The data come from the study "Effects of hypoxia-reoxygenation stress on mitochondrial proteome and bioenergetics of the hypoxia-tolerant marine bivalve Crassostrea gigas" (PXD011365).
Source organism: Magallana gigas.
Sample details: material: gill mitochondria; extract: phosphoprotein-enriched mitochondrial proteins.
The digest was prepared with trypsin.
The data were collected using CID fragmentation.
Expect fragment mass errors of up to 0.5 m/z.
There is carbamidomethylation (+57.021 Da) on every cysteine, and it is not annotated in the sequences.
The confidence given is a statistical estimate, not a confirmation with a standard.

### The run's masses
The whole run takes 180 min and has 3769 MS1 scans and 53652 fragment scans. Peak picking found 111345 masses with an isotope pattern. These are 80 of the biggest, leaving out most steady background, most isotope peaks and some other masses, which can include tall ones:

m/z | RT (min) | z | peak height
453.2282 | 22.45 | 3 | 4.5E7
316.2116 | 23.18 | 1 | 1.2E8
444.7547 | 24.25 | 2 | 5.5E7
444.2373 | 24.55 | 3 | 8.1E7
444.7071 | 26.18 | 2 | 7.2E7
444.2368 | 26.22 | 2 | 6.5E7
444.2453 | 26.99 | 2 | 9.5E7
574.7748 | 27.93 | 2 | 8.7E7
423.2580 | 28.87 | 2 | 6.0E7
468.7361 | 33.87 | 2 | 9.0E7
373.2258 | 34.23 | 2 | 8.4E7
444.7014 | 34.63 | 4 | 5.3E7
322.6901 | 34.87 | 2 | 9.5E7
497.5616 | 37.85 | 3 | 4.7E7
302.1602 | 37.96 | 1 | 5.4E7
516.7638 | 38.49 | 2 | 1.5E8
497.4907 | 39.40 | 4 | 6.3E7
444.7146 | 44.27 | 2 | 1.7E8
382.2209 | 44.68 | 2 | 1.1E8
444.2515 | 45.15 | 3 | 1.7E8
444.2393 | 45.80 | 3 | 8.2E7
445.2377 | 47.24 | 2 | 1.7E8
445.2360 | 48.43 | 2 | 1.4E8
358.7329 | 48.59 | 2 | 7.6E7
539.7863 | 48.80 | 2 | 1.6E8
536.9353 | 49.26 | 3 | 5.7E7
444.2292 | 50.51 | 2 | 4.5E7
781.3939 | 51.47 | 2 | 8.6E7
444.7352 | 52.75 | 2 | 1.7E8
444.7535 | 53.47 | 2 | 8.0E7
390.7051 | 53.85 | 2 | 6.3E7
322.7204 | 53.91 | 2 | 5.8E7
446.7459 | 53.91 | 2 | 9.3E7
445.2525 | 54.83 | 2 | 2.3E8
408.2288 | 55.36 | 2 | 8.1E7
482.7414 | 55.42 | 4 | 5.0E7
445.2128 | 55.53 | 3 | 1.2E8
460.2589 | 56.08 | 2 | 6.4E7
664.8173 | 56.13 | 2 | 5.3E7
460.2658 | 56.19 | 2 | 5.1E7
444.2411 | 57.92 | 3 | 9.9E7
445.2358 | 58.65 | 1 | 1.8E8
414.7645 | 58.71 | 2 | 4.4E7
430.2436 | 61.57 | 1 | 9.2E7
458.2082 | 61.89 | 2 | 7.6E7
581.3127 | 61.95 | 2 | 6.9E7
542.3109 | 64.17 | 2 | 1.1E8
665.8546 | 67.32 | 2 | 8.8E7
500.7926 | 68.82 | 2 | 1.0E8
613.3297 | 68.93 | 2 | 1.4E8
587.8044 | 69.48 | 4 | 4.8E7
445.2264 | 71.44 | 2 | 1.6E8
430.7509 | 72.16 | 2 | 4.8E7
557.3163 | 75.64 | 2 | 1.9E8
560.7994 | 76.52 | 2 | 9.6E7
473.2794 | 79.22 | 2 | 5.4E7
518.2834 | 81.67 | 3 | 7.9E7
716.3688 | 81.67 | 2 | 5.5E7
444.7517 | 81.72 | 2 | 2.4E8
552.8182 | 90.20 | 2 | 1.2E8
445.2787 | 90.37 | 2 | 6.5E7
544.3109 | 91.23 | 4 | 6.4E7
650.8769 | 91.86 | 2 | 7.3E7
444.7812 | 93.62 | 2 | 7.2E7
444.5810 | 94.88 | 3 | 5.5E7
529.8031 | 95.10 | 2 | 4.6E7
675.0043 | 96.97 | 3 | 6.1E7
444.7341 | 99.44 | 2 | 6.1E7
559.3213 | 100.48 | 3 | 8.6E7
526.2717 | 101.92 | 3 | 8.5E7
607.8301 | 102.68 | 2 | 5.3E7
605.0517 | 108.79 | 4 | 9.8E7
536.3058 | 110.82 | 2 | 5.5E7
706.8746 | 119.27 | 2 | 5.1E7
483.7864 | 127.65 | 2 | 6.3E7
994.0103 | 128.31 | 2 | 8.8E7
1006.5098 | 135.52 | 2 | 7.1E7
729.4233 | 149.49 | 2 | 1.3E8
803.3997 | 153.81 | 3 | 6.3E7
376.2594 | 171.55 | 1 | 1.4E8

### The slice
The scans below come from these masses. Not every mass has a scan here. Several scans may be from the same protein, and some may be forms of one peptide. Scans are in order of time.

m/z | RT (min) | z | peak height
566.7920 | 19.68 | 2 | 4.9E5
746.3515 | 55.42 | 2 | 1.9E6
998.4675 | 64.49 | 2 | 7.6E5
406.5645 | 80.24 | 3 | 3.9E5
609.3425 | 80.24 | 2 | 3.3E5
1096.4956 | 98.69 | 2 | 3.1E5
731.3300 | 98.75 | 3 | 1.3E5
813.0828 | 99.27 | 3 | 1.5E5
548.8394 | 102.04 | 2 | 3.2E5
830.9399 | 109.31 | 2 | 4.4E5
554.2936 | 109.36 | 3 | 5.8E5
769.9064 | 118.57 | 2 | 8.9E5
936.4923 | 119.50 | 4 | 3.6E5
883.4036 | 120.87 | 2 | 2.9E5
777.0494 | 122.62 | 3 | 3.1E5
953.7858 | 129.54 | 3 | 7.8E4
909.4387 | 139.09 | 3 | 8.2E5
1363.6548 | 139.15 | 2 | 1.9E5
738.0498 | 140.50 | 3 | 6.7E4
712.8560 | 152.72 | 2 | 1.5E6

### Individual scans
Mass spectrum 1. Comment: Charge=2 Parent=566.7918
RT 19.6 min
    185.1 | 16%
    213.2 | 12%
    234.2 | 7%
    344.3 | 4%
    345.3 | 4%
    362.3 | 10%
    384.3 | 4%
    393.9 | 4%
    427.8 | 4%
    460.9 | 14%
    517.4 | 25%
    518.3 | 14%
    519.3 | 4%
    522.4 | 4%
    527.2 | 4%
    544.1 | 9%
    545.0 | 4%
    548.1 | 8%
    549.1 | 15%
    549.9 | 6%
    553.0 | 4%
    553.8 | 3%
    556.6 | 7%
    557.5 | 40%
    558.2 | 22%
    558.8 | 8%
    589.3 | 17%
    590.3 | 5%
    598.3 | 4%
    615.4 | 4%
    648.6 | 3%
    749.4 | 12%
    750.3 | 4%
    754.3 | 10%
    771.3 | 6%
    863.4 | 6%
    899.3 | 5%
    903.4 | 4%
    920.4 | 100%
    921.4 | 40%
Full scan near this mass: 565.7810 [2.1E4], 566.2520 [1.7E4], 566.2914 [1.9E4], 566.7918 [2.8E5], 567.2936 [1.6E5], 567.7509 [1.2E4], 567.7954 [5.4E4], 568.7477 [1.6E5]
Peptide candidates:
1) VIGNCAGVQSK (prob. 99%)
Protein: medium-chain acyl-CoA ligase (A0A8W8JF63, Magallana gigas)
Peak identities: a2 = 185.1, b2 = 213.2, y2 = 234.2, y3 = 362.3, b4 = 384.3, y9 2+ = 460.9, y10 2+ = 517.4, y5 = 518.3, y5 13C = 519.3, b5-NH3 = 527.2, precursor-H2O 2+ = 557.5, y6 = 589.3, y6 13C = 590.3, b6-NH3 = 598.3, b6 = 615.4, y7 = 749.4, y7 13C = 750.3, b8-NH3 = 754.3, b8 = 771.3, y8 = 863.4, b9 = 899.3, y9-NH3 = 903.4, y9 = 920.4, y9 13C = 921.4

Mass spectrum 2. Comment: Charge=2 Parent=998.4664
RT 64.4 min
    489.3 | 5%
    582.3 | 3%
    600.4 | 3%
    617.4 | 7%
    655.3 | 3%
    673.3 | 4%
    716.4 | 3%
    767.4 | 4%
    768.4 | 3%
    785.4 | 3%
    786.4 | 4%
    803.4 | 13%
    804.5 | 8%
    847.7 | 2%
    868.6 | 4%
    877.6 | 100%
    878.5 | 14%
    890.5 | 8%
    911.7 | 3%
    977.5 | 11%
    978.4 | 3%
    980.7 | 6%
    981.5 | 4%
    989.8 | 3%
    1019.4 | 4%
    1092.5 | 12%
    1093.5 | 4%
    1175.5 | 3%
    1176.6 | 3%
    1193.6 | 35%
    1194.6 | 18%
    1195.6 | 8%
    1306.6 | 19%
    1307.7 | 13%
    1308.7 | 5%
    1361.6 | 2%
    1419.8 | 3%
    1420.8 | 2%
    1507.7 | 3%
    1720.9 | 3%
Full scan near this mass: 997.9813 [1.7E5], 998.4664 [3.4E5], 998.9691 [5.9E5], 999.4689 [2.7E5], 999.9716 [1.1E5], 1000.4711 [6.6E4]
Peptide candidates:
1) SSGANCIITDSSSVQNVEK (prob. 99%)
Protein: medium-chain acyl-CoA ligase (A0A8W8JF63, Magallana gigas)
Peak identities: y4 = 489.3, y5-NH3 = 600.4, y5 = 617.4, b7-NH3 = 673.3, y6 = 716.4, b8 or y7 = 803.4, y8 = 890.5, y9 = 977.5, y9 13C = 978.4, b10 = 1019.4, y10 = 1092.5, y10 13C = 1093.5, y11 = 1193.6, y11 13C = 1194.6, y12 = 1306.6, y12 13C = 1307.7, b14-H2O = 1361.6, y13 = 1419.8, y13 13C = 1420.8, b15 = 1507.7, b17 = 1720.9

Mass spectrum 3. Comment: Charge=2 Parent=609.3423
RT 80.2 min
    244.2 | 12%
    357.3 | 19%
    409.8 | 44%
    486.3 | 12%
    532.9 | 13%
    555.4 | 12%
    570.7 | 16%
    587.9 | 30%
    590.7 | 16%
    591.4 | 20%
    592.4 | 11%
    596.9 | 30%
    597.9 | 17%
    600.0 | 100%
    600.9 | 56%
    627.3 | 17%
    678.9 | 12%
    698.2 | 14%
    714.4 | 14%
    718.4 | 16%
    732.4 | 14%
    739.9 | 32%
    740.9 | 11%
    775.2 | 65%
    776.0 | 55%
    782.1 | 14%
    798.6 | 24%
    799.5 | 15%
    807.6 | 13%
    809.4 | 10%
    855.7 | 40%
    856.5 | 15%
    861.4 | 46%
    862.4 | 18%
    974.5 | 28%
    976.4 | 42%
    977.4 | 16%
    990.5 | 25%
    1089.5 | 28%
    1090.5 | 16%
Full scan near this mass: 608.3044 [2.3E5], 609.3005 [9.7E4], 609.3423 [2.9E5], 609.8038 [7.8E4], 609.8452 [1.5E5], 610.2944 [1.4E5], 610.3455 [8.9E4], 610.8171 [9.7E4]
Peptide candidates:
1) KIDFVEELPK (prob. 99%)
Protein: medium-chain acyl-CoA ligase (A0A8W8JF63, Magallana gigas)
Peak identities: y2 = 244.2, y3 or b3 = 357.3, y4 = 486.3, precursor-H2O 2+ = 600.0, y6 = 714.4, b6 = 732.4, y7 = 861.4, y7 13C = 862.4, b8 = 974.5, y8 = 976.4, y8 13C = 977.4, y9 = 1089.5, y9 13C = 1090.5

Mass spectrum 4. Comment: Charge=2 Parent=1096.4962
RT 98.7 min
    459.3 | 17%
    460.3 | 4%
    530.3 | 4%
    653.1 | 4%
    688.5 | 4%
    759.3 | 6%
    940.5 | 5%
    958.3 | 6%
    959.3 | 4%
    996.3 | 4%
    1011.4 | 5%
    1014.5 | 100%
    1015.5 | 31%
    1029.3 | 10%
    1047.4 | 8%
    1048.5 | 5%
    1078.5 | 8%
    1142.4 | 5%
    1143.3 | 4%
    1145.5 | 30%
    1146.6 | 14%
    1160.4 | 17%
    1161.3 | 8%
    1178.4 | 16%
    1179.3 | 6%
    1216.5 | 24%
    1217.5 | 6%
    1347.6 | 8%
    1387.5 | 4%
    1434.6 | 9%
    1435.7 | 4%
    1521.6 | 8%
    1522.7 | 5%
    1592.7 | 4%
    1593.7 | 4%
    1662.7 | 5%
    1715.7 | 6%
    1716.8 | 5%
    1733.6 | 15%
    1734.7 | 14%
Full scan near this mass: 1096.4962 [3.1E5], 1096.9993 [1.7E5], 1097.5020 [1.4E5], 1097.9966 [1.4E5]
Peptide candidates:
1) YASMFASSMAMPSAASAAPGASK (prob. 99%)
Protein: Mitochondrial import receptor subunit TOM20 homolog (CGI_10024362, K1PSL3, Magallana gigas)
Peak identities: y5 = 459.3, y5 13C = 460.3, y6 = 530.3, b6-H2O = 653.1, y8 = 688.5, y9 = 759.3, b9-H2O = 958.3, y12 = 1014.5, y12 13C = 1015.5, b10-H2O = 1029.3, b10 = 1047.4, b10 13C = 1048.5, y13 = 1145.5, y13 13C = 1146.6, b11-H2O = 1160.4, b11-H2O 13C = 1161.3, b11 = 1178.4, b11 13C = 1179.3, y14 = 1216.5, y14 13C = 1217.5, y15 = 1347.6, y16 = 1434.6, y16 13C = 1435.7, y17 = 1521.6, y17 13C = 1522.7, y18 = 1592.7, y18 13C = 1593.7, b17 = 1662.7, b18-H2O = 1715.7, b18-H2O 13C = 1716.8, b18 = 1733.6, b18 13C = 1734.7

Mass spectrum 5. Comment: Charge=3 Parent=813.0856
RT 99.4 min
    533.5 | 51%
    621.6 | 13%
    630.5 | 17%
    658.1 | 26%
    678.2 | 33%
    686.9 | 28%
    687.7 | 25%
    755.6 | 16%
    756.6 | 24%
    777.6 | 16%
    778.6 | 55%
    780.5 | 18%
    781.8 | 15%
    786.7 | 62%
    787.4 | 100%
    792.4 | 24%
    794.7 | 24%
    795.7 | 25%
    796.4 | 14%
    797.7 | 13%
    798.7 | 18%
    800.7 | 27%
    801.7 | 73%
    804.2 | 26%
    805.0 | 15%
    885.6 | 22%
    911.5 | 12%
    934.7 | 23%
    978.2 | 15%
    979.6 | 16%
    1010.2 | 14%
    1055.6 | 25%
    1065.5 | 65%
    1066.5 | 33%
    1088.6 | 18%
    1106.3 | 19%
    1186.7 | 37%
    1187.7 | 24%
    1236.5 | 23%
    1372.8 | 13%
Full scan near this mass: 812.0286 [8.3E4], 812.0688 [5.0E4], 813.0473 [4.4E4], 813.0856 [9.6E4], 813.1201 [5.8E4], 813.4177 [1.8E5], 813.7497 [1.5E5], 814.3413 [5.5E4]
Peptide candidates:
1) SLRFPGIISADTNPGGGTTDYAVK (prob. 90%)
Protein: L-threonine 3-dehydrogenase, mitochondrial (A0A8W8JMM3, Magallana gigas)
Peak identities: y11 2+ = 533.5, b13 2+ = 686.9, y16 2+ = 777.6, b16 2+ = 792.4, y9 = 911.5, b20 2+ = 979.6, y11 = 1065.5, y11 13C = 1066.5, b13 = 1372.8

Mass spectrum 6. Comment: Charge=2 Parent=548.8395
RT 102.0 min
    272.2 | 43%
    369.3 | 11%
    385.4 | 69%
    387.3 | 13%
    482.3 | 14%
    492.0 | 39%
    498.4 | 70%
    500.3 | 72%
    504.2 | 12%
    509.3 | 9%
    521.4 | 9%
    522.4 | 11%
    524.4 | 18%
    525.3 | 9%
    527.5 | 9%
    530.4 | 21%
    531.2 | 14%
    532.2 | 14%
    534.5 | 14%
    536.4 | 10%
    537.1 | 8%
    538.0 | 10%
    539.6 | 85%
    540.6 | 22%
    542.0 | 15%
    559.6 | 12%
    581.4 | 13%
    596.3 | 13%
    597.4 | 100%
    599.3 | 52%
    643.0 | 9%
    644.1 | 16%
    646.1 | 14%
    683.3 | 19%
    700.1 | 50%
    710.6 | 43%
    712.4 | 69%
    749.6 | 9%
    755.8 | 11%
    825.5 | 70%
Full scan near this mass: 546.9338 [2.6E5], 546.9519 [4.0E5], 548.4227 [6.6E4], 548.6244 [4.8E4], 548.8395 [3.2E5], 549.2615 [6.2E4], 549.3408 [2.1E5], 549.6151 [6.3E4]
Peptide candidates:
1) GDTLIVILPR (prob. 99%)
Protein: medium-chain acyl-CoA ligase (A0A8W8JF63, Magallana gigas)
Peak identities: y2 = 272.2, b4-H2O = 369.3, y3 = 385.4, b4 = 387.3, b5-H2O = 482.3, y4 = 498.4, b5 = 500.3, precursor-H2O 2+ = 539.6, b6-H2O = 581.4, y5 = 597.4, b6 = 599.3, y6 = 710.6, b7 = 712.4, b8 = 825.5

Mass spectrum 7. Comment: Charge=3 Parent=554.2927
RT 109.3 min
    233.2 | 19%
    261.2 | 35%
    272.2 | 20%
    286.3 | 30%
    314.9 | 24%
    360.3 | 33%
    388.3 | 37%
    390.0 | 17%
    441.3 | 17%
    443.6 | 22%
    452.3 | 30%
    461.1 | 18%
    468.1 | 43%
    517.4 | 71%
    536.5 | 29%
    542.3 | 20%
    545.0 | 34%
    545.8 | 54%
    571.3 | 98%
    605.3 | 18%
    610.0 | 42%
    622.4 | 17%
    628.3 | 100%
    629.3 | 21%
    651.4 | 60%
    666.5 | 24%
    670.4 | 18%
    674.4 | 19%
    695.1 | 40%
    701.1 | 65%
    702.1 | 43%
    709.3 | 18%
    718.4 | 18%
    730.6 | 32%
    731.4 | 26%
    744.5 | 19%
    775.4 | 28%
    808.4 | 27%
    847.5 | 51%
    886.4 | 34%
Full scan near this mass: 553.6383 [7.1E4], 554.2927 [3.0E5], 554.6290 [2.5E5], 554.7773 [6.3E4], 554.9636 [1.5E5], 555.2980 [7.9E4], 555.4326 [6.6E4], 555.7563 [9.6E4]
Peptide candidates:
1) IFVPSTIGAFGPDSPR (prob. 90%)
Protein: L-threonine 3-dehydrogenase, mitochondrial (A0A8W8JMM3, Magallana gigas)
Peak identities: a2 = 233.2, b2 = 261.2, y2 = 272.2, y5 2+ = 286.3, y6 2+ = 314.9, b3 = 360.3, y7 2+ = 388.3, y9 2+ = 452.3, b10 2+ = 517.4, b11 2+ = 545.8, y5 = 571.3, y6 = 628.3, y6 13C = 629.3, y13 2+ = 651.4, y14 2+ = 701.1, y7 = 775.4, b9 = 886.4

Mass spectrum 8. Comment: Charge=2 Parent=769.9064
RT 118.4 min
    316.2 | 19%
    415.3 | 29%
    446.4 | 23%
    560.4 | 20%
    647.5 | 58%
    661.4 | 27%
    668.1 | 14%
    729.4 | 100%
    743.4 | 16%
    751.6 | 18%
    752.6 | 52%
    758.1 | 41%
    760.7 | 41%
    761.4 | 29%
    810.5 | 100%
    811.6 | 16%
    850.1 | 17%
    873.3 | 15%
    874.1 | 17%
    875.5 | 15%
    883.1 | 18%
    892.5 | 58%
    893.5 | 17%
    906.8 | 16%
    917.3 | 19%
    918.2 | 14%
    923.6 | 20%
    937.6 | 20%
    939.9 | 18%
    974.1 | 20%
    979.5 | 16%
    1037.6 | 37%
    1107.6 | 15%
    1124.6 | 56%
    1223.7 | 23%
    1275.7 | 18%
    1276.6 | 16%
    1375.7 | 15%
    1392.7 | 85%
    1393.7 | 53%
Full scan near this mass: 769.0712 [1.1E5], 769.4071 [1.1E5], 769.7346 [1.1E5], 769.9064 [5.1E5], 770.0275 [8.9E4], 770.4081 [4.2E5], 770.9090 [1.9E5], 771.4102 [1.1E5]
Peptide candidates:
1) [Acetyl]-SSVVSNLYSNSIVK (prob. 99%)
Protein: Mitochondrial import receptor subunit TOM20 homolog (CGI_10024362, K1PSL3, Magallana gigas)
Peak identities: b3 = 316.2, b4 = 415.3, y4 = 446.4, y5 = 560.4, y6 = 647.5, b7 = 729.4, precursor-H2O 2+ = 760.7, y7 = 810.5, y7 13C = 811.6, b8-NH3 = 875.5, b8 = 892.5, b8 13C = 893.5, y8 = 923.6, b9 = 979.5, y9 = 1037.6, y10-NH3 = 1107.6, y10 = 1124.6, y11 = 1223.7, b12-H2O = 1275.7, b13-NH3 = 1375.7, b13 = 1392.7, b13 13C = 1393.7

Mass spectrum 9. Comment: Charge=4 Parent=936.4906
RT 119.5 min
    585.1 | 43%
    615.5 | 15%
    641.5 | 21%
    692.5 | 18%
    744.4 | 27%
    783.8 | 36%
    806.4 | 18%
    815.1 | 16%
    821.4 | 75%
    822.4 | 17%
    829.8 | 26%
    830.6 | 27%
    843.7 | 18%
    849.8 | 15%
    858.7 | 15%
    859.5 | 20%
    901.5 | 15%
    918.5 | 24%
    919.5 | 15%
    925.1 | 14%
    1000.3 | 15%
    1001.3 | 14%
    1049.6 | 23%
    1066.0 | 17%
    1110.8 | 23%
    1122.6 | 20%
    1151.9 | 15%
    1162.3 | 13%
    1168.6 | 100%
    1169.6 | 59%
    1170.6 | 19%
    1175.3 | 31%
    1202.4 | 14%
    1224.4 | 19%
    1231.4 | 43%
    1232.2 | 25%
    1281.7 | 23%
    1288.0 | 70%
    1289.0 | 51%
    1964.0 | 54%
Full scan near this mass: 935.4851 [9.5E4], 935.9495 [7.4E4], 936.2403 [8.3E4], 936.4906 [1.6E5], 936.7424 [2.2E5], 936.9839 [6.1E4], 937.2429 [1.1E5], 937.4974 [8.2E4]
Peptide candidates:
1) IKPGSMGKPAPGIDLEIVDEEGNILPNNVEGNVGLR at M+1 (prob. 30%)
2) IKPGSMGKPAPGIDLEIVDEEGN[Deamidated]ILPNNVEGNVGLR (prob. 25%)
3) another sequence or form (prob. 45%)
Either deamidation, or the instrument picked a heavier isotope.
Protein: medium-chain acyl-CoA ligase (A0A8W8JF63, Magallana gigas), if the peptide is right
Peak identities, assuming the first: y11 2+ = 585.1, y6 = 615.5, y12 2+ = 641.5, y7 = 744.4, b23 3+ or y15 2+ = 783.8, b24 3+ = 821.4, y8 = 843.7, b29 3+ = 1000.3, y11 = 1168.6, y11 13C = 1169.6, b24 2+ = 1231.4, y12 = 1281.7, b25 2+ = 1288.0

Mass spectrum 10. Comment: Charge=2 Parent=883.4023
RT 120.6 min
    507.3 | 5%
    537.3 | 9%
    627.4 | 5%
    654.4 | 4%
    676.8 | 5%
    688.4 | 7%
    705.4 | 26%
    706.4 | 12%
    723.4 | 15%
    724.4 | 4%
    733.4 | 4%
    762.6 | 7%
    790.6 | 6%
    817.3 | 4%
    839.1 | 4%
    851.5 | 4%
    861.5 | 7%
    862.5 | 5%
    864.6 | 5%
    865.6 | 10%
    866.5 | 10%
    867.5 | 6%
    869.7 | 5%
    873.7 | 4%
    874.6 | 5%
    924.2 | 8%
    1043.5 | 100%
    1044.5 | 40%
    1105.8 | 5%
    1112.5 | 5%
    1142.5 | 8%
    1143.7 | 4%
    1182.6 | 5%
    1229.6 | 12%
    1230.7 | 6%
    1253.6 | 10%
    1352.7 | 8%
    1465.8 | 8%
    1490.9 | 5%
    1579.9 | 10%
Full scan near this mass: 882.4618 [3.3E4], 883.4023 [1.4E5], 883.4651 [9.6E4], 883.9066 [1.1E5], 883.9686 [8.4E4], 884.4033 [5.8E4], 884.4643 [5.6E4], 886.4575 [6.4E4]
Peptide candidates:
1) M[Oxidation]QNFSVPEYFNFAR (prob. 99%)
Protein: medium-chain acyl-CoA ligase (A0A8W8JF63, Magallana gigas)
Peak identities: y4 = 507.3, b4 = 537.3, y5 = 654.4, b6-H2O = 705.4, b6 = 723.4, b6 13C = 724.4, y6 = 817.3, precursor-H2O 2+ = 874.6, y8 = 1043.5, y8 13C = 1044.5, b9 = 1112.5, y9 = 1142.5, y9 13C = 1143.7, y10 = 1229.6, y10 13C = 1230.7, y12 = 1490.9

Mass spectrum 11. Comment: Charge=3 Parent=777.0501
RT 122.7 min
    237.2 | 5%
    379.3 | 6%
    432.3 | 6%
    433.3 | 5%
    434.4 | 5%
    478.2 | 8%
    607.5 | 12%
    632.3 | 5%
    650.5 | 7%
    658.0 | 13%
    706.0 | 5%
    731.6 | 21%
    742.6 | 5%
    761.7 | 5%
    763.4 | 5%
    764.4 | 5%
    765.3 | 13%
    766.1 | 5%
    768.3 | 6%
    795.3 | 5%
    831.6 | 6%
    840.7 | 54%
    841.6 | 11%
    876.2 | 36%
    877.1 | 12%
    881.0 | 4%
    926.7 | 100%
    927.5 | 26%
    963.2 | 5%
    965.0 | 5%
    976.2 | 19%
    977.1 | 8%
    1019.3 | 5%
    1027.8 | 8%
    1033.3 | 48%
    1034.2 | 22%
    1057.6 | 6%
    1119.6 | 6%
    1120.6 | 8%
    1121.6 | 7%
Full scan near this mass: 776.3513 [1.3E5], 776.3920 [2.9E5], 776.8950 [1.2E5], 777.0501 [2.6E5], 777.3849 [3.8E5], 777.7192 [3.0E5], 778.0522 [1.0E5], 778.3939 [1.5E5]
Peptide candidates:
1) TYNVTAMSFTPDEIVEEVRK (prob. 90%)
Protein: L-threonine 3-dehydrogenase, mitochondrial (A0A8W8JMM3, Magallana gigas)
Peak identities: a2 = 237.2, b3 = 379.3, b4 = 478.2, y10 2+ or b11 2+ = 607.5, b6-H2O = 632.3, b6 = 650.5, y11 2+ = 658.0, y12 2+ = 731.6, y6-NH3 = 742.6, b7-H2O = 763.4, b7-NH3 = 764.4, y14-H2O 2+ = 831.6, y14 2+ = 840.7, y15 2+ = 876.2, y16 2+ = 926.7, y17 2+ = 976.2, y18 2+ = 1033.3

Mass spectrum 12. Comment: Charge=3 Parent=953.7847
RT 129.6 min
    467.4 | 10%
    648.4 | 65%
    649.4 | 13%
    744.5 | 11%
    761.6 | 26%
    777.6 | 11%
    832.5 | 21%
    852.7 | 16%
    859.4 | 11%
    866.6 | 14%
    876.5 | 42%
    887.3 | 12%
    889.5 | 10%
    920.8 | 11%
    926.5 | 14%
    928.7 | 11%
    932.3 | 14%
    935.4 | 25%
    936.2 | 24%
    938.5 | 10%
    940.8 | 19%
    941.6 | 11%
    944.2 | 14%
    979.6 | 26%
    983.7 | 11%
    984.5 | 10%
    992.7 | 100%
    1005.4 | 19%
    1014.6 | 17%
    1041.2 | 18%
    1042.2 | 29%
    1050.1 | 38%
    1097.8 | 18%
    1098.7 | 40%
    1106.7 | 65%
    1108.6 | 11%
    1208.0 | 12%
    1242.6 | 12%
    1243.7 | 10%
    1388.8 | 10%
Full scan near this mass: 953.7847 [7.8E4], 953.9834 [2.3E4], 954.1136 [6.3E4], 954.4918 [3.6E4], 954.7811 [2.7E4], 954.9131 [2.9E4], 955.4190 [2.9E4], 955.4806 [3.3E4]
Peptide candidates:
1) SSEM[Oxidation]NVLVPKDDGDFTEFALPEQFK (prob. 90%)
Protein: Adenylyl cyclase-associated protein (CGI_10022483, K1QI97, Magallana gigas)
Peak identities: y5 = 648.4, y5 13C = 649.4, y6 = 761.6, y7 = 832.5, b8-NH3 = 859.4, b8 or b16 2+ = 876.5, y16 2+ = 944.2, y8 = 979.6, y17-H2O 2+ = 983.7, y17 2+ = 992.7, b18-H2O 2+ = 1005.4, b18 2+ = 1014.6, b19-H2O 2+ = 1041.2, y18 2+ = 1042.2, b19 2+ = 1050.1, b20-H2O 2+ = 1097.8, y19 2+ = 1098.7, b20 2+ = 1106.7, y9 = 1108.6, b13 = 1388.8

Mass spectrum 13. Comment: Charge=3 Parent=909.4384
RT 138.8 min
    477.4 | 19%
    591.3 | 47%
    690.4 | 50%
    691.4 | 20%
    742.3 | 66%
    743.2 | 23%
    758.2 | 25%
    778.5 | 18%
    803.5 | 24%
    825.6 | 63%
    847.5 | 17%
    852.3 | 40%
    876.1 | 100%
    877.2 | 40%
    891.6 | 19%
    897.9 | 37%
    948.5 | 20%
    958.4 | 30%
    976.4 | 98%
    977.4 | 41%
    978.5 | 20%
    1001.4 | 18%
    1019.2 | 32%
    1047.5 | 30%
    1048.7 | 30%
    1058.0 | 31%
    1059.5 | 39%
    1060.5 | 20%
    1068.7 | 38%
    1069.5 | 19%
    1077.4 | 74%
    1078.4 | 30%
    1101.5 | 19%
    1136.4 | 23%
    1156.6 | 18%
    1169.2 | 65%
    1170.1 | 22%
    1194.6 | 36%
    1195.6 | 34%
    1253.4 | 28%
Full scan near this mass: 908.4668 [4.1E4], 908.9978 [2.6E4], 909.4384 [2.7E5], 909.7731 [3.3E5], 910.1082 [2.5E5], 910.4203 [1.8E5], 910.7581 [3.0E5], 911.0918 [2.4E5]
Peptide candidates:
1) SSSGGGESEVVTPSVTAFDEIVNSSVGK (prob. 90%)
Protein: Adenylyl cyclase-associated protein (CGI_10022483, K1QI97, Magallana gigas)
Peak identities: y5 = 477.4, y6 = 591.3, y7 = 690.4, y7 13C = 691.4, y8 = 803.5, y16 2+ = 825.6, y17 2+ = 876.1, b19 2+ = 897.9, b11-H2O = 958.4, b11 = 976.4, b11 13C = 977.4, b21 2+ = 1019.2, y10 = 1047.5, b12-H2O or b22-H2O 2+ = 1059.5, b22 2+ = 1068.7, b12 = 1077.4, b12 13C = 1078.4, b24 2+ = 1169.2, y11 = 1194.6, y11 13C = 1195.6

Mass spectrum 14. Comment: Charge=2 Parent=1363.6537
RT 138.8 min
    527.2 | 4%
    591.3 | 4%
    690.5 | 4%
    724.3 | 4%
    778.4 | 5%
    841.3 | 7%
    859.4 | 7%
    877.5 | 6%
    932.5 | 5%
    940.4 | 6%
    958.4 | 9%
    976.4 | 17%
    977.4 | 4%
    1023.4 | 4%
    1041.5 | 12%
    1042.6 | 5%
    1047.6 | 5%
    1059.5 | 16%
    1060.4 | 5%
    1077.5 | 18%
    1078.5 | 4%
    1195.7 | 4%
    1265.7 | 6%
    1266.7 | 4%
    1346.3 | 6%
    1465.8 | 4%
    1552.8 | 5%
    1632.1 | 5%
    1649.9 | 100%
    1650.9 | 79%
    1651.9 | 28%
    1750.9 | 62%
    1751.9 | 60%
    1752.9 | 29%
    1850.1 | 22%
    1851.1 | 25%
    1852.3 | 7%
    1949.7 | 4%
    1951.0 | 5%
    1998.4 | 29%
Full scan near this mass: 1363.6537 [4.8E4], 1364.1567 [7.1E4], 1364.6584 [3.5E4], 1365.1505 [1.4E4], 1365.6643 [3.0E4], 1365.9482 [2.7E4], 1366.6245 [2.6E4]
Same neutral mass as scan 13, in a different charge state and at about the same time. Shared peaks include scan 13's b11, b12, y6, y7 and y10.
Peptide candidates:
1) SSSGGGESEVVTPSVTAFDEIVNSSVGK (prob. 90%)
Protein: Adenylyl cyclase-associated protein (CGI_10022483, K1QI97, Magallana gigas)
Peak identities: y6 = 591.3, y7 = 690.5, b9 = 778.4, b10-H2O = 859.4, b10 = 877.5, y9 = 932.5, b11-H2O = 958.4, b11 = 976.4, b11 13C = 977.4, y10 = 1047.6, b12-H2O = 1059.5, b12-H2O 13C = 1060.4, b12 = 1077.5, b12 13C = 1078.5, y24-H2O 2+ = 1195.7, y12 = 1265.7, y12 13C = 1266.7, y14 = 1465.8, y15 = 1552.8, y16 = 1649.9, y16 13C = 1650.9, y17 = 1750.9, y17 13C = 1751.9, y18 = 1850.1, y18 13C = 1851.1

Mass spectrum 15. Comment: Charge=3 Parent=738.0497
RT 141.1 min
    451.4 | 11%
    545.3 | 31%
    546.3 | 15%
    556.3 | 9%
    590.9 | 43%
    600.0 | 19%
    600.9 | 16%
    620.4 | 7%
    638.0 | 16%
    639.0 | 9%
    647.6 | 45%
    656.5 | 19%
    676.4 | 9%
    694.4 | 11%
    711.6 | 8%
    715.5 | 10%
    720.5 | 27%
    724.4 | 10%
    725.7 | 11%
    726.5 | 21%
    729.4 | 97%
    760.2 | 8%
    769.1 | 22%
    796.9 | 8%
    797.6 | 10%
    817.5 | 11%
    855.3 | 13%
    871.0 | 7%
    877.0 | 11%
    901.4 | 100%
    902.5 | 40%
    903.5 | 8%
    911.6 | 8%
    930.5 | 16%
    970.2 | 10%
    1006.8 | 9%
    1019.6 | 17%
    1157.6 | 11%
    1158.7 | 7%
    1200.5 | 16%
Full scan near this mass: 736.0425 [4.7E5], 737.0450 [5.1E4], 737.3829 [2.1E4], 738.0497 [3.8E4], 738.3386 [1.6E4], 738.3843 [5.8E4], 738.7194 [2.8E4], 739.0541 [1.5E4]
Peptide candidates:
1) QFNHLSAIAESLPALCWVR (prob. 90%)
Protein: Adenylyl cyclase-associated protein (CGI_10022483, K1QI97, Magallana gigas)
Peak identities: y7 2+ = 451.4, b10 2+ = 556.3, b11-H2O 2+ = 590.9, b11 2+ = 600.0, y4 = 620.4, b12-H2O 2+ = 647.6, b12 2+ = 656.5, y5-H2O = 715.5, b15 2+ = 796.9, b16 2+ = 877.0, y7 = 901.4, y7 13C = 902.5, b8 = 911.6, b17 2+ = 970.2, b18 2+ = 1019.6

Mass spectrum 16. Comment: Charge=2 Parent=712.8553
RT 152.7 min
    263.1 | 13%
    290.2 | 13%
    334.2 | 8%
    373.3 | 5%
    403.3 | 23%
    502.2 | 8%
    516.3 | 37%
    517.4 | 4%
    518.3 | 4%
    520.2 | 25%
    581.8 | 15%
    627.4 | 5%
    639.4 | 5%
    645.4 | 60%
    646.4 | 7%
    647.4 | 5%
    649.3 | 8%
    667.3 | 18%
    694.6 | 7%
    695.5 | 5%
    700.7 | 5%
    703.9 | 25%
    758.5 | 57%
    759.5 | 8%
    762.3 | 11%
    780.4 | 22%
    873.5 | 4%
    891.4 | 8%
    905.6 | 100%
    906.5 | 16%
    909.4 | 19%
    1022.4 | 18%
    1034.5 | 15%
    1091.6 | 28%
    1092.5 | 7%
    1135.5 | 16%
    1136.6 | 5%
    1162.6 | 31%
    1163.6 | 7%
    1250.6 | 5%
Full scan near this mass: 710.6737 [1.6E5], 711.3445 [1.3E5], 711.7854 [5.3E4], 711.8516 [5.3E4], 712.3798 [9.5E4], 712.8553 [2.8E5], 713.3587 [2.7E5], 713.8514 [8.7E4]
Peptide candidates:
1) FDAGEFLEILDR (prob. 99%)
Protein: a variant or close relative of medium-chain acyl-CoA ligase (A0A8W8JF63, Magallana gigas)
Peak identities: b2 = 263.1, y2 = 290.2, b3 = 334.2, b4-H2O = 373.3, y3 = 403.3, b5-H2O = 502.2, y4 = 516.3, y4 13C = 517.4, b5 = 520.2, y10 2+ = 581.8, y5-H2O = 627.4, y5 = 645.4, y5 13C = 646.4, b6-H2O = 649.3, b6 = 667.3, precursor-H2O 2+ = 703.9, y6 = 758.5, y6 13C = 759.5, b7-H2O = 762.3, b7 = 780.4, b8-H2O = 891.4, y7 = 905.6, y7 13C = 906.5, b8 = 909.4, b9 = 1022.4, y8 = 1034.5, y9 = 1091.6, y9 13C = 1092.5, b10 = 1135.5, b10 13C = 1136.6, y10 = 1162.6, y10 13C = 1163.6, b11 = 1250.6

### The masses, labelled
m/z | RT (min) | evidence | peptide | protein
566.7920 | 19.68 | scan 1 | VIGNCAGVQSK | medium-chain acyl-CoA ligase (A0A8W8JF63)
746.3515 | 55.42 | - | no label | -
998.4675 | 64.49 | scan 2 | SSGANCIITDSSSVQNVEK | medium-chain acyl-CoA ligase (A0A8W8JF63)
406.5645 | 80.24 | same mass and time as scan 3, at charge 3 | KIDFVEELPK | medium-chain acyl-CoA ligase (A0A8W8JF63)
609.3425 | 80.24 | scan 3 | KIDFVEELPK | medium-chain acyl-CoA ligase (A0A8W8JF63)
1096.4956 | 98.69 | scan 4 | YASMFASSMAMPSAASAAPGASK | Mitochondrial import receptor subunit TOM20 homolog (K1PSL3)
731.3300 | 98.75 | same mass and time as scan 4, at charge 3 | YASMFASSMAMPSAASAAPGASK | Mitochondrial import receptor subunit TOM20 homolog (K1PSL3)
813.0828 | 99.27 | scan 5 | SLRFPGIISADTNPGGGTTDYAVK | L-threonine 3-dehydrogenase, mitochondrial (A0A8W8JMM3)
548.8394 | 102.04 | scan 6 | GDTLIVILPR | medium-chain acyl-CoA ligase (A0A8W8JF63)
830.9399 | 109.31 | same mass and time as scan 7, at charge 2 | IFVPSTIGAFGPDSPR | L-threonine 3-dehydrogenase, mitochondrial (A0A8W8JMM3)
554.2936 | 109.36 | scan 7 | IFVPSTIGAFGPDSPR | L-threonine 3-dehydrogenase, mitochondrial (A0A8W8JMM3)
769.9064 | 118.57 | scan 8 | [Acetyl]-SSVVSNLYSNSIVK | Mitochondrial import receptor subunit TOM20 homolog (K1PSL3)
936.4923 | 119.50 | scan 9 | IKPGSMGKPAPGIDLEIVDEEGNILPNNVEGNVGLR at M+1 (only a guess) | medium-chain acyl-CoA ligase (A0A8W8JF63), if the peptide is right
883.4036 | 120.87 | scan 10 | M[Oxidation]QNFSVPEYFNFAR | medium-chain acyl-CoA ligase (A0A8W8JF63)
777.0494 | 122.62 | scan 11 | TYNVTAMSFTPDEIVEEVRK | L-threonine 3-dehydrogenase, mitochondrial (A0A8W8JMM3)
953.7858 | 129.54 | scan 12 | SSEM[Oxidation]NVLVPKDDGDFTEFALPEQFK | Adenylyl cyclase-associated protein (K1QI97)
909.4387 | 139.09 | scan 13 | SSSGGGESEVVTPSVTAFDEIVNSSVGK | Adenylyl cyclase-associated protein (K1QI97)
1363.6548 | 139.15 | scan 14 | SSSGGGESEVVTPSVTAFDEIVNSSVGK | Adenylyl cyclase-associated protein (K1QI97)
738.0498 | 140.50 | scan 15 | QFNHLSAIAESLPALCWVR | Adenylyl cyclase-associated protein (K1QI97)
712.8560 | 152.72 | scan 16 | FDAGEFLEILDR | a variant or close relative of medium-chain acyl-CoA ligase (A0A8W8JF63)

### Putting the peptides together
- Scans 1, 2, 3, 6, 10 and 16: 6 peptides of medium-chain acyl-CoA ligase (A0A8W8JF63, Magallana gigas) or of its close relatives. Scan 9 may belong here too.
- Scans 4 and 8: 2 peptides of Mitochondrial import receptor subunit TOM20 homolog (CGI_10024362, K1PSL3, Magallana gigas). These scans cover residues 2-15 and 142-164 of its 176 residues.
- Scans 5, 7 and 11: 3 peptides of L-threonine 3-dehydrogenase, mitochondrial (A0A8W8JMM3, Magallana gigas). These scans cover residues 252-267, 306-329 and 377-396 of its 462 residues.
- Scans 12, 13, 14 and 15: 3 peptides of Adenylyl cyclase-associated protein (CGI_10022483, K1QI97, Magallana gigas). These scans cover residues 146-173, 243-261 and 578-602 of its 618 residues.